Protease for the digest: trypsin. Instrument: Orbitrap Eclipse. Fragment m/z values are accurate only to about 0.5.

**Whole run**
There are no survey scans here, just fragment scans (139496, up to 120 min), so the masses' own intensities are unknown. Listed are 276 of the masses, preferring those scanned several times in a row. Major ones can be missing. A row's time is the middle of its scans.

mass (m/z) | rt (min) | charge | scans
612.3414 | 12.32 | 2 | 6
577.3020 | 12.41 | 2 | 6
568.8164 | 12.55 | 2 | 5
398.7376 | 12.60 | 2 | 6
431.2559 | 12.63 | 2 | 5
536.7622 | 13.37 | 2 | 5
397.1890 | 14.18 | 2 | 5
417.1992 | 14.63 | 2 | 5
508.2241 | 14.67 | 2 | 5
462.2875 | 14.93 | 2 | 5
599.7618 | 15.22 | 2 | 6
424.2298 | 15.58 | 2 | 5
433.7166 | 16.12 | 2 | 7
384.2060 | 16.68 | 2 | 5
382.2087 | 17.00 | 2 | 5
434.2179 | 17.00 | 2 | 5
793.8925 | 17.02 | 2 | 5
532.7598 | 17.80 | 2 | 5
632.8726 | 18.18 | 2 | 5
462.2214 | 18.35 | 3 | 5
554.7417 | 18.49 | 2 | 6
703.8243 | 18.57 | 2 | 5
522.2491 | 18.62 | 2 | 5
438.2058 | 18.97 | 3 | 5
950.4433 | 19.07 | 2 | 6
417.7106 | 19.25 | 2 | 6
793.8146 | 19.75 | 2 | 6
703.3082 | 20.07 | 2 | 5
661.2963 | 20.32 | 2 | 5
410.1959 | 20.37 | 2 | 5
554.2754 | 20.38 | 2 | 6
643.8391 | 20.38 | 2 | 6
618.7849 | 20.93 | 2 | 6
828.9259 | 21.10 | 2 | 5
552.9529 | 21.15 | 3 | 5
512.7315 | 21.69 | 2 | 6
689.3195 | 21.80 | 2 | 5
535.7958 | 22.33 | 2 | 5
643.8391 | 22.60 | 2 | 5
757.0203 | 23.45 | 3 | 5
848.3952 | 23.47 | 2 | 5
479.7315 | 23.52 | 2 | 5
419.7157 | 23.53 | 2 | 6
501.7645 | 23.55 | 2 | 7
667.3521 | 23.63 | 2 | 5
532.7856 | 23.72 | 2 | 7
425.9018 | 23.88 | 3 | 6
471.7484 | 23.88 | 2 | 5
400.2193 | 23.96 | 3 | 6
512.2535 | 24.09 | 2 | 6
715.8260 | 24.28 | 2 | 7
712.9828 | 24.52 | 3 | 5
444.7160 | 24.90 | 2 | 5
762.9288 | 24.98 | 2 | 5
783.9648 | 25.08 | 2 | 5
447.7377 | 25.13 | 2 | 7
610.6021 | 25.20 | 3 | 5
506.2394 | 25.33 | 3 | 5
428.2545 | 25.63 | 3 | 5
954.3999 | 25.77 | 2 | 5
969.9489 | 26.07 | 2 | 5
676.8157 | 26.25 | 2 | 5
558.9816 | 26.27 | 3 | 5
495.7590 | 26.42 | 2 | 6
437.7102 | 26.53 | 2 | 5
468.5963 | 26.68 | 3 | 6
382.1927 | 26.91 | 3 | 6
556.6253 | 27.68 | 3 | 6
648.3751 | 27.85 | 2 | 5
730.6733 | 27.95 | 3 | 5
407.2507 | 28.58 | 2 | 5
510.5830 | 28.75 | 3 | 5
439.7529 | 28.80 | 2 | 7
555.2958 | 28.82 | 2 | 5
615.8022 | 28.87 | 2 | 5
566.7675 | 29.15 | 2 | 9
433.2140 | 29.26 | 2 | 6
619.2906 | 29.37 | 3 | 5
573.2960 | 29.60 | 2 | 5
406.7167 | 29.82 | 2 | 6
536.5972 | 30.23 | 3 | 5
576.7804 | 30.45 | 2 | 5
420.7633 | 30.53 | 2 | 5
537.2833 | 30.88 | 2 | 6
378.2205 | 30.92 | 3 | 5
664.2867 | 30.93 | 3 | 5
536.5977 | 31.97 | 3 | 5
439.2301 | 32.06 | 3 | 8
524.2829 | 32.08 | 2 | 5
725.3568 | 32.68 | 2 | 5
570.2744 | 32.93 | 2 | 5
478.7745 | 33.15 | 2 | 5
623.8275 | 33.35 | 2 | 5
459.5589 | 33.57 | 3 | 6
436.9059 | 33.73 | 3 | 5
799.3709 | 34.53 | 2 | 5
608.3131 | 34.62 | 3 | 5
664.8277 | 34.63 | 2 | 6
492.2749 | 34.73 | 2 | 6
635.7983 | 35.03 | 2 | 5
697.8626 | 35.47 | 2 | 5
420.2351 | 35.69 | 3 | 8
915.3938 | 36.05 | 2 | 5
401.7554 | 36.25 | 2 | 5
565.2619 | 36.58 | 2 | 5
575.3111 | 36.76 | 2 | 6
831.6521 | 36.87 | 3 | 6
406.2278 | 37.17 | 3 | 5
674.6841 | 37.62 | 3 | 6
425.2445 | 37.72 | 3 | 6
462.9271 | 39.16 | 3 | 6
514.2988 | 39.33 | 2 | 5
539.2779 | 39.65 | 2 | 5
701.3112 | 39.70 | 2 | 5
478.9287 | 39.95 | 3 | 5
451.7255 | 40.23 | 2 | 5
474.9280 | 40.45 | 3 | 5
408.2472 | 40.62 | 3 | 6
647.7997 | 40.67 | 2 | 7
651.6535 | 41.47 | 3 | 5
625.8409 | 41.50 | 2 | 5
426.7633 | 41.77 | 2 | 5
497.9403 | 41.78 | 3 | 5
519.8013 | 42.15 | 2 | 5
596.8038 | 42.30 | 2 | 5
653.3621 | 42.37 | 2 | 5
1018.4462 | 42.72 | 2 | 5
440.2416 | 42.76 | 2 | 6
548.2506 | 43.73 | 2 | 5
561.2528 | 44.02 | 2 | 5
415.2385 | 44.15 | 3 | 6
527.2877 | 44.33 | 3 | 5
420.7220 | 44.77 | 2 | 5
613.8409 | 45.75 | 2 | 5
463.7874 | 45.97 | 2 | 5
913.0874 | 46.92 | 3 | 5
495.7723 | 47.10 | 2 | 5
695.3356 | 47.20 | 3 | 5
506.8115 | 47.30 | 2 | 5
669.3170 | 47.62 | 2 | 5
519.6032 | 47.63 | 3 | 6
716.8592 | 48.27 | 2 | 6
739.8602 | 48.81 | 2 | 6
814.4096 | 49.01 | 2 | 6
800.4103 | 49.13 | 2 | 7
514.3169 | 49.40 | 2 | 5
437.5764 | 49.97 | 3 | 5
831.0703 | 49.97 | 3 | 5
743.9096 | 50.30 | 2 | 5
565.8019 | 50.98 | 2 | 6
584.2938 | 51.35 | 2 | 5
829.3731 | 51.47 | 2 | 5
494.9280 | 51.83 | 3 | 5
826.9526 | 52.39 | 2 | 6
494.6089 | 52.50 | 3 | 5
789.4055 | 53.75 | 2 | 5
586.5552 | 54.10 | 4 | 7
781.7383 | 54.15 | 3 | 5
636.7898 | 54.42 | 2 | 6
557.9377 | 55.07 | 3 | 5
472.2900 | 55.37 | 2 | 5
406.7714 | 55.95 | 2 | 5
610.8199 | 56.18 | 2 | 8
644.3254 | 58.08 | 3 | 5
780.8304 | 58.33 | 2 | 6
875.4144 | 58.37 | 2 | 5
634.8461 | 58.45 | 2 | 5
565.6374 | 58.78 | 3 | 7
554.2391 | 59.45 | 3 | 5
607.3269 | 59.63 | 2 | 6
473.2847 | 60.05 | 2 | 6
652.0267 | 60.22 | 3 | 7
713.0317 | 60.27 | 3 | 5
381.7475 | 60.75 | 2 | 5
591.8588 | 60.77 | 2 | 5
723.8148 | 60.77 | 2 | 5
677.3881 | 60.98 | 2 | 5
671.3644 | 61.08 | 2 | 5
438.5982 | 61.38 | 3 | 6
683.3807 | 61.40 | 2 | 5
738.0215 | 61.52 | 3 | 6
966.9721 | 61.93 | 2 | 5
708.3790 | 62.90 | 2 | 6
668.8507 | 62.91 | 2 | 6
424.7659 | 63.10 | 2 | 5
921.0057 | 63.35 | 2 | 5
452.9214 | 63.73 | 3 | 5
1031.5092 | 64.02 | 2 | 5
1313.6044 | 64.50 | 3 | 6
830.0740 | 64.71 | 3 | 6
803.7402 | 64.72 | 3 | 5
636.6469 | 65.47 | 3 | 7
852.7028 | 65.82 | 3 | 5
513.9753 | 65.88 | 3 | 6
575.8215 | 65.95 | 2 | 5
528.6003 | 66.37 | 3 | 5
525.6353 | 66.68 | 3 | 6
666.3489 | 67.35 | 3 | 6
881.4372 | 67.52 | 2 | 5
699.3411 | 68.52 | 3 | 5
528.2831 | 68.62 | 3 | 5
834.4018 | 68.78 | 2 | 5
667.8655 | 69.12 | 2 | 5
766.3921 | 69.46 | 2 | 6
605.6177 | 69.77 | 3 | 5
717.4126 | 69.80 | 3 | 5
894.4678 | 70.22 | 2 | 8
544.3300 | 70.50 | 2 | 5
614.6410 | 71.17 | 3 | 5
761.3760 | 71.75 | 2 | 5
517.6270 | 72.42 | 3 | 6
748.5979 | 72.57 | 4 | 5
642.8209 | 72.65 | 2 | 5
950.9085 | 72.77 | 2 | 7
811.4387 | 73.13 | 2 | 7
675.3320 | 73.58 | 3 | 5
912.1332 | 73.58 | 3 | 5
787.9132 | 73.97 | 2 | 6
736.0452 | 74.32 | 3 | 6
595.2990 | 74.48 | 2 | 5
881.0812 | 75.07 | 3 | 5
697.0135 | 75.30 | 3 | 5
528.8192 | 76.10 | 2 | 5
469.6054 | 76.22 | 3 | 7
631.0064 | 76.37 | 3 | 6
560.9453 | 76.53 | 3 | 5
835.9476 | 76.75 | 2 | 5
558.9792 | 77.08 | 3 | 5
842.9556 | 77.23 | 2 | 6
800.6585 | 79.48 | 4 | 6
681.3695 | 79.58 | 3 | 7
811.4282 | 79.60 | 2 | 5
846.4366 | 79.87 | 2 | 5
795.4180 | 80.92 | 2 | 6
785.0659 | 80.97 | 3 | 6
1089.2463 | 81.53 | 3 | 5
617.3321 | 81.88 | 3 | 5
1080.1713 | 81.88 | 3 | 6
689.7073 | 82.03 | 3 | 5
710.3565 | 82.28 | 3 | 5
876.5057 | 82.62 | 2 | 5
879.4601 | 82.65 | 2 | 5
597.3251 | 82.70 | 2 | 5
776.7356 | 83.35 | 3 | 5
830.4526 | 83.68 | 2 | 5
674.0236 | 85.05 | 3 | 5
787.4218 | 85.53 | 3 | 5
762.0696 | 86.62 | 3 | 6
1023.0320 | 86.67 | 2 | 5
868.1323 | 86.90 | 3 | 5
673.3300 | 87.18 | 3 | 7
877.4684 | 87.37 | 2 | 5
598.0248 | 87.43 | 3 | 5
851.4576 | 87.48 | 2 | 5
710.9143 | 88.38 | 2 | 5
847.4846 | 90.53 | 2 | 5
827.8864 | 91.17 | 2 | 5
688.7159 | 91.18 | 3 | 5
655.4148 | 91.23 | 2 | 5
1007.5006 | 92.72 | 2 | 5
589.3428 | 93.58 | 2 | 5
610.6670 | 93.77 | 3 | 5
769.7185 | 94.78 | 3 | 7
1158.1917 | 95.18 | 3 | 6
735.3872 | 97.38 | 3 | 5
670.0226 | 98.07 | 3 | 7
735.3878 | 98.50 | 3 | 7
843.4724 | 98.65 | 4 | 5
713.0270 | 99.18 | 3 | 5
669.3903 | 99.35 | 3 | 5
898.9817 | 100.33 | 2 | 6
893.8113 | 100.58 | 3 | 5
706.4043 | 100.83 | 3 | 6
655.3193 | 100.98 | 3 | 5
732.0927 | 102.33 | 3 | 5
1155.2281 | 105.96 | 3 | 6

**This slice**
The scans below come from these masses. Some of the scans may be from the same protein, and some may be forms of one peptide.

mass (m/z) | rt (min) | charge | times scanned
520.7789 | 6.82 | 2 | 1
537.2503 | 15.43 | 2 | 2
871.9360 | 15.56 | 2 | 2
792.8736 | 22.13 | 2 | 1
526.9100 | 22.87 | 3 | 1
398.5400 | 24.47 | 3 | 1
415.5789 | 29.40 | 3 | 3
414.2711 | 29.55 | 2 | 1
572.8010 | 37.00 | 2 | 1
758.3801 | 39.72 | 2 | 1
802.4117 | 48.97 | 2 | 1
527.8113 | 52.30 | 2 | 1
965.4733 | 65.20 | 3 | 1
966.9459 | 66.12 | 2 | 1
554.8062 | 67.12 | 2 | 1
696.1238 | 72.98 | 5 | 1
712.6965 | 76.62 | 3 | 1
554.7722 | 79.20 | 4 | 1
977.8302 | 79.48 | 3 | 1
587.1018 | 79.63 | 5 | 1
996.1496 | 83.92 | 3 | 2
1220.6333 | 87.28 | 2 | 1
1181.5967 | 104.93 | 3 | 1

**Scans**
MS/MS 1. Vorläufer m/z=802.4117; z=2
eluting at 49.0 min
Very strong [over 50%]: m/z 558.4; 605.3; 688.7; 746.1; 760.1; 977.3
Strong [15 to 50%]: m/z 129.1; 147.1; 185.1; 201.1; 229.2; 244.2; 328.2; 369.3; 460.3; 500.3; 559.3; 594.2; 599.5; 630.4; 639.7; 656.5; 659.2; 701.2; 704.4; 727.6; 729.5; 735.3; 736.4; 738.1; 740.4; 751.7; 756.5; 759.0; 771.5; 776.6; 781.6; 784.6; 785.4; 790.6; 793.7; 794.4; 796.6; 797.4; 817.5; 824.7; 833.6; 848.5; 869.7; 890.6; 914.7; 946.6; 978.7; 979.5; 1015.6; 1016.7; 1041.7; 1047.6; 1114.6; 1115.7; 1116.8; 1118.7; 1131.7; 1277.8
Ions assigned:
147.1 y1
558.4 y4
659.2 y5
1015.6 y8
1116.8 y9
688.7 y11++
738.1 y12++
229.2 b2
328.2 b3
129.1 y1-H2O
201.1 a2
793.7 prec-H2O++
Interpretation: EVVC(+57.02)TENLTPWKK
Match probability: 95%

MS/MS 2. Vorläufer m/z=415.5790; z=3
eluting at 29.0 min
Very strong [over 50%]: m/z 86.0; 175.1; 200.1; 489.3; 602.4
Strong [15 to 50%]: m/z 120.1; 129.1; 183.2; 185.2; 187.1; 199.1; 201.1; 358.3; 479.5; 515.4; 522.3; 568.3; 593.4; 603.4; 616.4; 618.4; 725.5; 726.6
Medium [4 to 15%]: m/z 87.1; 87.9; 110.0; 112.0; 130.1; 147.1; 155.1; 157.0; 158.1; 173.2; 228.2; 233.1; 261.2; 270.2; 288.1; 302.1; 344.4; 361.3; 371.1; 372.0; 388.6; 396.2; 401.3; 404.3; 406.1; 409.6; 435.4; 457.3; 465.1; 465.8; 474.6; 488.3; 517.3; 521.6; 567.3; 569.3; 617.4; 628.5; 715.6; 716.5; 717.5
Ions assigned:
175.1 y1
288.1 y2
489.3 y4
602.4 y5
715.6 y6
358.3 y6++
401.3 b4
479.5 b9++
173.2 a2
86.0 imm L/I
603.4 y5 isotope
Interpretation: LSLSEILSNIR
Match probability: 99%

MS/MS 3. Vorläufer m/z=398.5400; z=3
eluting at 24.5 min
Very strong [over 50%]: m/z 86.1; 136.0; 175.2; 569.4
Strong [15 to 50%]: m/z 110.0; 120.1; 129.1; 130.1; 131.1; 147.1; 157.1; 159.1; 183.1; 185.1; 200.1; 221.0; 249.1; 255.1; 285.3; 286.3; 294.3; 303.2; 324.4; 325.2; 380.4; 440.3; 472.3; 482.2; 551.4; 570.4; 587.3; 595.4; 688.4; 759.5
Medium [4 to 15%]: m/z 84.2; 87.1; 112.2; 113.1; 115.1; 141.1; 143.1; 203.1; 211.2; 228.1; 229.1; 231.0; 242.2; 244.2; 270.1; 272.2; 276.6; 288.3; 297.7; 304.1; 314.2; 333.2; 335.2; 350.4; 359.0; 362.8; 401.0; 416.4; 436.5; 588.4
Ions assigned:
175.2 y1
303.2 y2
440.3 y3
587.3 y4
688.4 y5
759.5 y6
380.4 y6++
159.1 b2
141.1 b2-H2O
131.1 a2
86.1 imm L/I
110.0 imm H
120.1 imm F
136.0 imm Y
Interpretation: GTYLATFHQR
Match probability: 98%

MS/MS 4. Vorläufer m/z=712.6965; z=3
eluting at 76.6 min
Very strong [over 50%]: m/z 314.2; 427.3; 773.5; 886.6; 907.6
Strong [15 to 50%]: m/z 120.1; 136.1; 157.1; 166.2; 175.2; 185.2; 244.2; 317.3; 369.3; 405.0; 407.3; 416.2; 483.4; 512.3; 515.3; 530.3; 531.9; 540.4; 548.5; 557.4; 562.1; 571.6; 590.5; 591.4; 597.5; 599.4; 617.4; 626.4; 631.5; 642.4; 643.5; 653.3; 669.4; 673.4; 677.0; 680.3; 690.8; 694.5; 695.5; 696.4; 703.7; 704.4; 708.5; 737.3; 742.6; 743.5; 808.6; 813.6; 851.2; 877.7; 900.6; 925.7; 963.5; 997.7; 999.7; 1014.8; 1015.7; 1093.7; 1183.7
Ions assigned:
317.3 y3
416.2 y4
515.3 y5
643.5 y6
742.6 y7
813.6 y8
900.6 y9
1014.8 y10
590.5 b5
737.3 b6
562.1 b10++
997.7 y10-NH3
Interpretation: VM(+15.99)DDIM(+15.99)ASNLNSAVQVVGLK
Match probability: 99%

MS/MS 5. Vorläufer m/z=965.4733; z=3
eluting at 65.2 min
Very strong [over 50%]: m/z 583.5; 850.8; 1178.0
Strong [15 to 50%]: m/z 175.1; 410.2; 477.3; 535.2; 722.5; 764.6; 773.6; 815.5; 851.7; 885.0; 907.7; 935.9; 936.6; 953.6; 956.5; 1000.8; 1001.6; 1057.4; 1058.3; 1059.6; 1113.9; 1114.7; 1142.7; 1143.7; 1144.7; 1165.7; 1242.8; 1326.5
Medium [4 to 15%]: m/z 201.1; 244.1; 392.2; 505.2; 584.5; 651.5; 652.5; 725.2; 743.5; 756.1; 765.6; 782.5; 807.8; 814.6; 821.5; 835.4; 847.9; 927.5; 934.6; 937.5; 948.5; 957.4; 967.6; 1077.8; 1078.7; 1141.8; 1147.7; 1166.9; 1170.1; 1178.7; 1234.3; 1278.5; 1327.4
Ions assigned:
175.1 y1
953.6 y9
477.3 y9++
1165.7 y11
583.5 y11++
725.2 y14++
773.6 y15++
850.8 y17++
907.7 y18++
935.9 y19++
1000.8 y20++
1057.4 y21++
1113.9 y22++
1178.0 y23++
1234.3 y24++
1326.5 y26++
244.1 b2
782.5 b7
821.5 y7-H2O
1147.7 y11-H2O
410.2 b4-H2O
651.5 b6-H2O
1178.7 b11-NH3
535.2 y16+++ or y10++
1166.9 y11 isotope
Interpretation: ENPSIQLLEGNPGPPADPDGGPRPQADR
Match probability: 99%

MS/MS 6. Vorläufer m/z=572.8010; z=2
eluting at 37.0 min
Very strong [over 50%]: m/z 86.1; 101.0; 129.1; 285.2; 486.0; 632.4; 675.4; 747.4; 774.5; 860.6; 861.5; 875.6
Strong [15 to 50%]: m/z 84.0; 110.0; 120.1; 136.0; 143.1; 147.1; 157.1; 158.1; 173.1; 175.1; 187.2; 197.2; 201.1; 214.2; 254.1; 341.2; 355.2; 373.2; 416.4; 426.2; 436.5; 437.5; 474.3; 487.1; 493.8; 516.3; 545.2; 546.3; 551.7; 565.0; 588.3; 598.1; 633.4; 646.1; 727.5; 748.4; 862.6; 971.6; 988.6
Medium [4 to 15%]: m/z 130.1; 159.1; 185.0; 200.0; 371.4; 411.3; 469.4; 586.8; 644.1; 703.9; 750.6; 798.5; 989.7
Ions assigned:
175.1 y1
474.3 y4
545.2 y5
632.4 y6
747.4 y7
860.6 y8
988.6 y9
157.1 b2
285.2 b3
129.1 a2
86.1 imm L/I
633.4 y6 isotope
748.4 y7 isotope
989.7 y9 isotope
Interpretation: GVQLDSAGLER
Match probability: 95%

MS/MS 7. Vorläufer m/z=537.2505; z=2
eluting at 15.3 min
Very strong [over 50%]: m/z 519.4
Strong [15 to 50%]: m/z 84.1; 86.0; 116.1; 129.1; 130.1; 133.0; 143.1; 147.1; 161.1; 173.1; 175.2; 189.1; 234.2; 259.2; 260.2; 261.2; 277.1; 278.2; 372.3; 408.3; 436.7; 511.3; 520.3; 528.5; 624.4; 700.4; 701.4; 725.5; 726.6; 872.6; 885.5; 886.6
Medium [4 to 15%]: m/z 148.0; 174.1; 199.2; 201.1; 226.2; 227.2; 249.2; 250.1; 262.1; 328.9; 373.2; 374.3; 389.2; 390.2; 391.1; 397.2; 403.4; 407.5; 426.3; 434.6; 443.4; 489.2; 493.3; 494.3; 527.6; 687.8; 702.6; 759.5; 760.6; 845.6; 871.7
Ions assigned:
147.1 y1
234.2 y2
397.2 y3
511.3 y4
624.4 y5
725.5 y6
885.5 y7
443.4 y7++
189.1 b2
129.1 y1-H2O
493.3 y4-H2O
161.1 a2
528.5 prec-H2O++
86.0 imm L/I
726.6 y6 isotope
886.6 y7 isotope
Interpretation: STC(+57.02)TINYSK
Match probability: 90%

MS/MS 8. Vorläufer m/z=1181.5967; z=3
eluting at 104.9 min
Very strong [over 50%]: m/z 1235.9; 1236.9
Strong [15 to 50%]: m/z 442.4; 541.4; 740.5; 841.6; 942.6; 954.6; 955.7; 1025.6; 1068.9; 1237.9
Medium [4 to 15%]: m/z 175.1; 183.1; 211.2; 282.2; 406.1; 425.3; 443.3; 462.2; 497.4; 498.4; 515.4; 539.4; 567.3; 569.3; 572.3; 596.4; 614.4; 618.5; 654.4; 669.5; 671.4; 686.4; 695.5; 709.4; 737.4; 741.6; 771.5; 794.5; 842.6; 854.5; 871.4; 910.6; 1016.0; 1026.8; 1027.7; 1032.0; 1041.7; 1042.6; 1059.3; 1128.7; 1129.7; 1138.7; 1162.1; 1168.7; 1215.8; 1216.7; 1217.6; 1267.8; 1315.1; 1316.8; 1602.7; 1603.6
Ions assigned:
175.1 y1
442.4 y4
541.4 y5
669.5 y6
740.5 y7
841.6 y8
954.6 y9
1025.6 y10
1138.7 y11
1235.9 y12
618.5 y12++
515.4 b5
614.4 b6
871.4 b8
942.6 b9
1041.7 b10
671.4 b13++
771.5 b15++
425.3 y4-NH3
282.2 b3-H2O
497.4 b5-H2O
596.4 b6-H2O
854.5 b8-NH3
443.3 y4 isotope
741.6 y7 isotope
842.6 y8 isotope
955.7 y9 isotope
1026.8 y10 isotope
1042.6 b10 isotope
1236.9 y12 isotope
Interpretation: AVENTVQEAVGQDEAVYM(+15.99)EEVPLALTAQVPGLR
Match probability: 90%

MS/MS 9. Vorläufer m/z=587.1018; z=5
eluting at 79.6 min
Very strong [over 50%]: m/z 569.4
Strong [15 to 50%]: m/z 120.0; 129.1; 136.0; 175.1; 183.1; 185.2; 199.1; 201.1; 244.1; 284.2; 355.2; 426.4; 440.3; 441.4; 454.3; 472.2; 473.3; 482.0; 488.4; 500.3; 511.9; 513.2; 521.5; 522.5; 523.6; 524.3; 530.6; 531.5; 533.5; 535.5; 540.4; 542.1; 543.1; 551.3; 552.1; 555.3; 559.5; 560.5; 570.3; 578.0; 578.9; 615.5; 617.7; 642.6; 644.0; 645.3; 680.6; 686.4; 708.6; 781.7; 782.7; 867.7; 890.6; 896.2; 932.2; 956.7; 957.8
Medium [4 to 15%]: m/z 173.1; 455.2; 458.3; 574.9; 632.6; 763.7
Ions assigned:
284.2 y2
956.7 y8
644.0 y11++
708.6 y12++
867.7 y15++
896.2 y16++
472.2 b5
686.4 b7
129.1 y1-H2O
355.2 b4-H2O
454.3 b5-H2O
120.0 imm F
136.0 imm Y
Interpretation: EGSVVVDLAAEAGGNFETTKPGELYIHK
Match probability: 90%

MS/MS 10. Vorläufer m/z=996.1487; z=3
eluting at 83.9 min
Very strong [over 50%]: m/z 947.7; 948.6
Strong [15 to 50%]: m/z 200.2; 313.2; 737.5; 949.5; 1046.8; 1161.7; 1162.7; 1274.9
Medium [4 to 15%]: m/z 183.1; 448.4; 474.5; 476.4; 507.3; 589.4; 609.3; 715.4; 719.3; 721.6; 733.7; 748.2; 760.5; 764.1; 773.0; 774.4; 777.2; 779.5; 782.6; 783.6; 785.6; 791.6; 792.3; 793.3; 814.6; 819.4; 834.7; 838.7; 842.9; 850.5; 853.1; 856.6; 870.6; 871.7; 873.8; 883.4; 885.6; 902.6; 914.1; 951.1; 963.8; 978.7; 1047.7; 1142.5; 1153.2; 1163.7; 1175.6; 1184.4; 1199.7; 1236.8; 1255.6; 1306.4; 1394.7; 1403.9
Ions assigned:
609.3 y5
737.5 y6
850.5 y7
947.7 y8
474.5 y8++
1046.8 y9
1161.7 y10
1274.9 y11
1403.9 y12
1255.6 y21++
200.2 b2
313.2 b3
476.4 b4
589.4 b5
856.6 b14++
183.1 b2-NH3
448.4 a4
948.6 y8 isotope
1047.7 y9 isotope
1162.7 y10 isotope
Interpretation: AQLYIDC(+57.02)EKM(+15.99)ENAELDVPIQSVFTR as its M+1 isotope
Match probability: 65%
Could also be: AQLYIDC(+57.02)EKM(+15.99)EN(+0.98)AELDVPIQSVFTR (prob. 20%)

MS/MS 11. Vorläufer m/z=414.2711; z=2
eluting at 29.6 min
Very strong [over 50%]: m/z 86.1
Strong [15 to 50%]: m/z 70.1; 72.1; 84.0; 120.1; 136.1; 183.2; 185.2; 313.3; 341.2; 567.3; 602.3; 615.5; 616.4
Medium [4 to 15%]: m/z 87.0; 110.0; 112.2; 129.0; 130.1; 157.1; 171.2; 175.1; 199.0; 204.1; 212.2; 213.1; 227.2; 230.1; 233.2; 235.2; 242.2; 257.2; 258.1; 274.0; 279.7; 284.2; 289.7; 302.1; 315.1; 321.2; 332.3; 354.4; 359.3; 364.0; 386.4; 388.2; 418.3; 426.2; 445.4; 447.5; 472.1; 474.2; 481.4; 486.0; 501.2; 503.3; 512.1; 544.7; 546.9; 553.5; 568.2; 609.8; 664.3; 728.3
Ions assigned:
204.1 y2
332.3 y3
445.4 y4
615.5 y6
213.1 b2
284.2 b3
130.1 y1-NH3
315.1 y3-NH3
185.2 a2
72.1 imm V
Interpretation: LVAVLQGK
Match probability: 75%

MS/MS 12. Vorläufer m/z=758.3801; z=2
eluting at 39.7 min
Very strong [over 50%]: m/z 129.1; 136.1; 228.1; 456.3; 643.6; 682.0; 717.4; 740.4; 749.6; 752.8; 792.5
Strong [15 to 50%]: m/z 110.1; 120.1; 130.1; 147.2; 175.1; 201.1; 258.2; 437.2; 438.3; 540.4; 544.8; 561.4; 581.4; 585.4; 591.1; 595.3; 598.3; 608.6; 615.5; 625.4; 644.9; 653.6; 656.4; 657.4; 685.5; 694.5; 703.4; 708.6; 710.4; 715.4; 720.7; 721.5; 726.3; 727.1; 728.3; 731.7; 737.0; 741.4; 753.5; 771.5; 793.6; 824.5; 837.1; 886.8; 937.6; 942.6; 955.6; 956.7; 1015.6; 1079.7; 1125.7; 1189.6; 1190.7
Ions assigned:
147.2 y1
438.3 y3
792.5 y7
955.6 y8
1189.6 y10
595.3 y10++
644.9 y11++
694.5 y12++
129.1 b2
228.1 b3
561.4 b6
258.2 y2-NH3
749.6 prec-H2O++
136.1 imm Y
793.6 y7 isotope
956.7 y8 isotope
1190.7 y10 isotope
Interpretation: GAVVSM(+15.99)YPGTVYQK
Match probability: 99%

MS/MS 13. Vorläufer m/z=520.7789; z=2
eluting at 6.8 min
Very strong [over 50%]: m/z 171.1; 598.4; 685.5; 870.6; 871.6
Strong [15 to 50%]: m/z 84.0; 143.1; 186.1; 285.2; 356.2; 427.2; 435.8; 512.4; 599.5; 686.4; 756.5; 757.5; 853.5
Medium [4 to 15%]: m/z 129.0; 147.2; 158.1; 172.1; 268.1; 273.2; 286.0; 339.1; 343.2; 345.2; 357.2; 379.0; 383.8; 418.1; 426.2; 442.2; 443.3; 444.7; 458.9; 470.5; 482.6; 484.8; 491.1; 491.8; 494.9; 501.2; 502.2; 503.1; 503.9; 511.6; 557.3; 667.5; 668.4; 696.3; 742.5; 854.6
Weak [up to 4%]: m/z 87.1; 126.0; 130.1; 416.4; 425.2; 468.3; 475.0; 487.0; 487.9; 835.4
Ions assigned:
598.4 y6
685.5 y7
343.2 y7++
756.5 y8
379.0 y8++
870.6 y9
435.8 y9++
171.1 b2
285.2 b3
356.2 b4
443.3 b5
158.1 y1-NH3
668.4 y7-NH3
853.5 y9-NH3
143.1 a2
511.6 prec-H2O++
357.2 b4 isotope
599.5 y6 isotope
686.4 y7 isotope
757.5 y8 isotope
871.6 y9 isotope
Interpretation: LGNASPGPATR
Match probability: 60%

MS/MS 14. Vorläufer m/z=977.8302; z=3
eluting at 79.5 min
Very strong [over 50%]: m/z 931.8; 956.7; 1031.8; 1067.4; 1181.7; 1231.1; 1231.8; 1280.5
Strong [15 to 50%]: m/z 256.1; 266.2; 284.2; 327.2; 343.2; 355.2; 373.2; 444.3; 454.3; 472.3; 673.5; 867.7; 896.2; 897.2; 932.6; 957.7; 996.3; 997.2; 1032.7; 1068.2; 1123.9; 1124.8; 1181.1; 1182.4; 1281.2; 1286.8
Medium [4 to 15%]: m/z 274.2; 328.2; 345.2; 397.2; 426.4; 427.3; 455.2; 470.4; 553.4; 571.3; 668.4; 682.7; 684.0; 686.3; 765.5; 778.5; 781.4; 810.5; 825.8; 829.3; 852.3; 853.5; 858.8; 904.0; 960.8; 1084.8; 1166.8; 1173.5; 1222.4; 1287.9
Same neutral mass as scan 9, at another charge and at about the same time. Shared peaks include scan 9's b5, b7, y2, y8, y15++ and y16++.
Ions assigned:
284.2 y2
397.2 y3
673.5 y5
956.7 y8
1084.8 y9
1286.8 y11
867.7 y15++
896.2 y16++
931.8 y17++
996.3 y18++
1031.8 y19++
1067.4 y20++
1123.9 y21++
1181.1 y22++
1231.1 y23++
1280.5 y24++
274.2 b3
373.2 b4
472.3 b5
571.3 b6
686.3 b7
266.2 y2-H2O
256.1 b3-H2O
355.2 b4-H2O
454.3 b5-H2O
553.4 b6-H2O
668.4 b7-H2O
781.4 b8-H2O
345.2 a4
444.3 a5
455.2 b5-H2O isotope
957.7 y8 isotope
1287.9 y11 isotope
Interpretation: EGSVVVDLAAEAGGNFETTKPGELYIHK
Match probability: 99%

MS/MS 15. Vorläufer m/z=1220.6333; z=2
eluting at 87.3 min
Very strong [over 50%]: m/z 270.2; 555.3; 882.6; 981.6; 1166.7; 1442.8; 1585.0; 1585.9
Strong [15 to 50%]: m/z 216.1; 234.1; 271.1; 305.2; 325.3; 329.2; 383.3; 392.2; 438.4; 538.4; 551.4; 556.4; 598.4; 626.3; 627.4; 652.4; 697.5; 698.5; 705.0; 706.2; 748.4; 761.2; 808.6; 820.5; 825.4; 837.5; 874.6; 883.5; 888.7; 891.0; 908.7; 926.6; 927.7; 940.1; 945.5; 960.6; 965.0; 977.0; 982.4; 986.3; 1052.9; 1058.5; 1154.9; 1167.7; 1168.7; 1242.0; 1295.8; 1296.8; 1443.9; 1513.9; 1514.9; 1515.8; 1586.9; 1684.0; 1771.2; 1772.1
Ions assigned:
270.2 b3
986.3 b10
1585.0 b16
927.7 b19++
438.4 b5-H2O
652.4 b7-NH3
1585.9 b16 isotope
Interpretation: LGVEGRGESTWAGRAGLGVEPVDK
Match probability: 30%

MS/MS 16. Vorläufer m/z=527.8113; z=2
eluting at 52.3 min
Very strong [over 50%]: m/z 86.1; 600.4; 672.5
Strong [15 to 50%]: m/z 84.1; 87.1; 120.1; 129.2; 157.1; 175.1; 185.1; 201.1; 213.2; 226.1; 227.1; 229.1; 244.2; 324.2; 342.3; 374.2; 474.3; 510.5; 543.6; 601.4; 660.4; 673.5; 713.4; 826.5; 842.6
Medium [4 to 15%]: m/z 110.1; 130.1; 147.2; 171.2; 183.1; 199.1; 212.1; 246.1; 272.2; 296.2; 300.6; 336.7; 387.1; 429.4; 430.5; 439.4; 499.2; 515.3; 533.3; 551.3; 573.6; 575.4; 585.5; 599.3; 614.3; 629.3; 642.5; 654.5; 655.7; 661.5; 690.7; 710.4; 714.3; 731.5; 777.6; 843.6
Ions assigned:
147.2 y1
374.2 y4
600.4 y6
300.6 y6++
713.4 y7
826.5 y8
229.1 b2
342.3 b3
324.2 b3-H2O
201.1 a2
86.1 imm L/I
601.4 y6 isotope
714.3 y7 isotope
Interpretation: EVLLPEVGAK
Match probability: 80%

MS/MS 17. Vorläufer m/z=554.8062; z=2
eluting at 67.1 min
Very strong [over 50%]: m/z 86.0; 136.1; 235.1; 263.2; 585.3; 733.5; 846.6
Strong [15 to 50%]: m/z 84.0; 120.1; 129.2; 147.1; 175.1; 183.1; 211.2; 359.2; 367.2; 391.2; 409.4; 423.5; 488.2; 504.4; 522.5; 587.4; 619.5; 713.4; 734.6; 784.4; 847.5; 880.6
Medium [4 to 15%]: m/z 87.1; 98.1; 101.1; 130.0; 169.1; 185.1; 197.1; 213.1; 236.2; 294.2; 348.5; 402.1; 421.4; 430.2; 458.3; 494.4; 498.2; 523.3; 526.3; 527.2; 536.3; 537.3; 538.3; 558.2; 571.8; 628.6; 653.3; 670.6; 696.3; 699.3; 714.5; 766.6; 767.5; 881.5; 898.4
Ions assigned:
147.1 y1
522.5 y4
733.5 y6
846.6 y7
263.2 b2
587.4 b5
129.2 y1-H2O
504.4 y4-H2O
235.1 a2
348.5 a3
86.0 imm L/I
120.1 imm F
523.3 y4 isotope
847.5 y7 isotope
Interpretation: YVLPNFEVK
Match probability: 65%

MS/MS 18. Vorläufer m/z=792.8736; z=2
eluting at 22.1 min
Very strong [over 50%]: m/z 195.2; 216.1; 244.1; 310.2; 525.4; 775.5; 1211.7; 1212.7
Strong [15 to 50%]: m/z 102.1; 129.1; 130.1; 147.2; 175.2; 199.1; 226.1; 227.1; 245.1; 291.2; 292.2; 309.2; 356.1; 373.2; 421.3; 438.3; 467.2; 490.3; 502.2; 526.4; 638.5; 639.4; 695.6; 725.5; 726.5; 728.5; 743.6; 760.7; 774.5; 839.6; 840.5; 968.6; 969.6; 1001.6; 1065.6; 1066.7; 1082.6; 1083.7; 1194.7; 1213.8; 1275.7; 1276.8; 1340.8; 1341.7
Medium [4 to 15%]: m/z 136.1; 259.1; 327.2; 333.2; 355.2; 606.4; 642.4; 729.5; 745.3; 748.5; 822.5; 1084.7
Ions assigned:
175.2 y1
333.2 y3
748.5 y6
1065.6 y9
1275.7 y11
638.5 y11++
695.6 y12++
195.2 b2
309.2 b3
291.2 b3-H2O
502.2 b5-NH3
136.1 imm Y
1066.7 y9 isotope
1276.8 y11 isotope
Interpretation: GHNPLGLM(+15.99)YHDASR as its M+1 isotope
Match probability: 65%

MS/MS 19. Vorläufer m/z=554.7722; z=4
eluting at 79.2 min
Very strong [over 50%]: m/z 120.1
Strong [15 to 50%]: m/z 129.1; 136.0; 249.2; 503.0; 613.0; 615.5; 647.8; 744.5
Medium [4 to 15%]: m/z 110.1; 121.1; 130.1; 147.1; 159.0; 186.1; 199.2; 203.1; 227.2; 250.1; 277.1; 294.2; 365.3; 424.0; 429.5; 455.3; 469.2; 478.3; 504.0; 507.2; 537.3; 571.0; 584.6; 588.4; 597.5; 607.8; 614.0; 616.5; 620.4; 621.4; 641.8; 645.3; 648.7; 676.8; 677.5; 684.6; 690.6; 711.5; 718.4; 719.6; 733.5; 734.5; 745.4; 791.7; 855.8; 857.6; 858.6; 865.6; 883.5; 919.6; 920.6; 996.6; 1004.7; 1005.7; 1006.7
Ions assigned:
147.1 y1
294.2 y2
365.3 y3
615.5 y5
744.5 y6
857.6 y7
429.5 y7++
1004.7 y8
503.0 y8++
584.6 y9++
613.0 y10++
676.8 y12++
791.7 y14++
571.0 y15+++
277.1 b2
507.2 b4
129.1 y1-H2O
597.5 y5-H2O
249.2 a2
110.1 imm H
120.1 imm F
136.0 imm Y
616.5 y5 isotope
745.4 y6 isotope
Interpretation: FETEKNN(+0.98)GAGYFLEHLAFK
Match probability: 80%
Could also be: FETEKN(+0.98)NGAGYFLEHLAFK (prob. 15%)

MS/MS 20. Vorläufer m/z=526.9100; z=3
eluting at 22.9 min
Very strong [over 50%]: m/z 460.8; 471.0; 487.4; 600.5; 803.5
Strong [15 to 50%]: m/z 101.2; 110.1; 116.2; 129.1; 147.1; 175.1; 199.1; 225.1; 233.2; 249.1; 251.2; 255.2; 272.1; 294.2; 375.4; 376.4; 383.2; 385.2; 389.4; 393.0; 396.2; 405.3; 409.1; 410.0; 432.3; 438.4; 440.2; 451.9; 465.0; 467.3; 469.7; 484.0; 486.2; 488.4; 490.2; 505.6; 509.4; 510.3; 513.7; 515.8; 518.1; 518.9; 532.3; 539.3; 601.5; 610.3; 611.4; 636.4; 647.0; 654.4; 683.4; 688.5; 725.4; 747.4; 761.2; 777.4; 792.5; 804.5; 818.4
Ions assigned:
175.1 y1
272.1 y2
487.4 y4
600.5 y5
747.4 y6
818.4 y7
225.1 b2
385.2 b3
532.3 b4
490.2 b8++
654.4 b11++
255.2 y2-NH3
110.1 imm H
Interpretation: SHC(+57.02)FTQAM(+15.99)LSQPR
Match probability: 99%

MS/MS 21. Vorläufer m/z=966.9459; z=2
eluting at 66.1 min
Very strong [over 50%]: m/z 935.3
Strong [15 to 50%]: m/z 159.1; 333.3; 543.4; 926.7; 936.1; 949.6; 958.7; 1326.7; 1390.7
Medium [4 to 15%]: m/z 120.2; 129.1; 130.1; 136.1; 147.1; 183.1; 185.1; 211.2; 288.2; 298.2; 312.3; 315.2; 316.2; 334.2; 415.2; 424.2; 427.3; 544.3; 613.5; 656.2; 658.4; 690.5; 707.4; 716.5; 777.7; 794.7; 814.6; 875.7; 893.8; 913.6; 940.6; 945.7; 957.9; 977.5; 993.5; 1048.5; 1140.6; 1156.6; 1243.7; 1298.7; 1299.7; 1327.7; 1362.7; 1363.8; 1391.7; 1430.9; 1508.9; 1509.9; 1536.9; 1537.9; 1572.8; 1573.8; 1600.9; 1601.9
Ions assigned:
147.1 y1
333.3 y2
543.4 y4
690.5 y5
777.7 y6
940.6 y7
1140.6 y9
716.5 y12++
794.7 y13++
993.5 b9
1156.6 b10
1243.7 b11
1390.7 b12
1600.9 b14
129.1 y1-H2O
130.1 y1-NH3
315.2 y2-H2O
316.2 y2-NH3
707.4 y12-H2O++
1362.7 a12
1572.8 a14
120.2 imm F
136.1 imm Y
159.1 imm W
544.3 y4 isotope
1391.7 b12 isotope
1601.9 b14 isotope
Interpretation: ETDRGM(+15.99)SAEYSFPIWK
Match probability: 99%

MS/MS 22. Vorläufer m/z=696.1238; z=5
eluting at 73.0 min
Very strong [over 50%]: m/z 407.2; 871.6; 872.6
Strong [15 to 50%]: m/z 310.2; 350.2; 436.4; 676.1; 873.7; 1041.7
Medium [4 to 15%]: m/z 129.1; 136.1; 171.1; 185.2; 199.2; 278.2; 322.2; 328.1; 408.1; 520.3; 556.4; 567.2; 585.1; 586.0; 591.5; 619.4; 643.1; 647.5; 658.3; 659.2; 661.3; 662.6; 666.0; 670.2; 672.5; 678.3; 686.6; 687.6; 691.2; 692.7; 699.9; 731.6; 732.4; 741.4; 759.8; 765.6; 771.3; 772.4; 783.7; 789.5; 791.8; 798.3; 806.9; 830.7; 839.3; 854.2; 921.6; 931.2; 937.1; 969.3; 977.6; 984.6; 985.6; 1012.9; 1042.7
Ions assigned:
310.2 y2
771.3 y6
556.4 y9++
658.3 y11++
839.3 y14++
806.9 y20+++
937.1 y23+++
199.2 b2
328.1 b3
129.1 y1-H2O
407.2 y3-H2O
171.1 a2
692.7 prec-H2O^5
136.1 imm Y
408.1 y3-H2O isotope
Interpretation: TPELNLDQFHDKTPYTIM(+15.99)FGPDKC(+57.02)GEDYK as its M+1 isotope
Match probability: 99%

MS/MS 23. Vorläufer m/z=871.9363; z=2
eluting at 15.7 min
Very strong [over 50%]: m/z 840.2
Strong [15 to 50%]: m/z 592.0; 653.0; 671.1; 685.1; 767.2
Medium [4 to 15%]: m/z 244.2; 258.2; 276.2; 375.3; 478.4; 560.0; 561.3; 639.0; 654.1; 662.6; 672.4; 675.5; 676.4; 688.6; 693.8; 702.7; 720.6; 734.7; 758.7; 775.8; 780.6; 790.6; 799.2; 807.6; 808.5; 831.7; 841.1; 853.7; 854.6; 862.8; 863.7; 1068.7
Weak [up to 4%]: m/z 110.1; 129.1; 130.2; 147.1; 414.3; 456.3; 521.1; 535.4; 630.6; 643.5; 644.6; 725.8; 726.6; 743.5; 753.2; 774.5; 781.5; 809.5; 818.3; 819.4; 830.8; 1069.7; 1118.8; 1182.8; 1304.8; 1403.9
Ions assigned:
147.1 y1
276.2 y2
375.3 y3
561.3 y4
675.5 y5
414.3 b3
671.1 b5
808.5 b6
1068.7 b8
1182.8 b9
592.0 b9++
685.1 b10++
734.7 b11++
799.2 b12++
130.2 y1-NH3
258.2 y2-H2O
643.5 a5
862.8 prec-H2O++
110.1 imm H
809.5 b6 isotope
1069.7 b8 isotope
Interpretation: RKEQEHM(+15.99)INWVEK
Match probability: 99%

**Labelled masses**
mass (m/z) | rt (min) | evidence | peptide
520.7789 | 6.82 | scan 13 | LGNASPGPATR (uncertain)
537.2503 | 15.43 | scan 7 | STC(+57.02)TINYSK
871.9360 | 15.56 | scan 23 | RKEQEHM(+15.99)INWVEK
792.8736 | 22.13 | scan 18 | GHNPLGLM(+15.99)YHDASR as its M+1 isotope (uncertain)
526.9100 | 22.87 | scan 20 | SHC(+57.02)FTQAM(+15.99)LSQPR
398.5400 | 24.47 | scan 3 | GTYLATFHQR
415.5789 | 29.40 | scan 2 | LSLSEILSNIR
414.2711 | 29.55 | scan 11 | LVAVLQGK (uncertain)
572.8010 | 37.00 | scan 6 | GVQLDSAGLER
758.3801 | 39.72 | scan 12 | GAVVSM(+15.99)YPGTVYQK
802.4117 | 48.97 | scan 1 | EVVC(+57.02)TENLTPWKK
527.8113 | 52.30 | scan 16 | EVLLPEVGAK (uncertain)
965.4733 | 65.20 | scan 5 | ENPSIQLLEGNPGPPADPDGGPRPQADR
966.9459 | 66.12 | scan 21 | ETDRGM(+15.99)SAEYSFPIWK
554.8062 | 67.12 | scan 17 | YVLPNFEVK (uncertain)
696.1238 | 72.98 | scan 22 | TPELNLDQFHDKTPYTIM(+15.99)FGPDKC(+57.02)GEDYK as its M+1 isotope
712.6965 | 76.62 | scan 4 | VM(+15.99)DDIM(+15.99)ASNLNSAVQVVGLK
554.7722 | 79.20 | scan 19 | FETEKNN(+0.98)GAGYFLEHLAFK (site uncertain)
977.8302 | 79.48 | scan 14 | EGSVVVDLAAEAGGNFETTKPGELYIHK
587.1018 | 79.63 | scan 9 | EGSVVVDLAAEAGGNFETTKPGELYIHK
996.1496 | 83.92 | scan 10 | AQLYIDC(+57.02)EKM(+15.99)ENAELDVPIQSVFTR as its M+1 isotope (uncertain)
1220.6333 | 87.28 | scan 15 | LGVEGRGESTWAGRAGLGVEPVDK (only a guess)
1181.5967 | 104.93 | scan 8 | AVENTVQEAVGQDEAVYM(+15.99)EEVPLALTAQVPGLR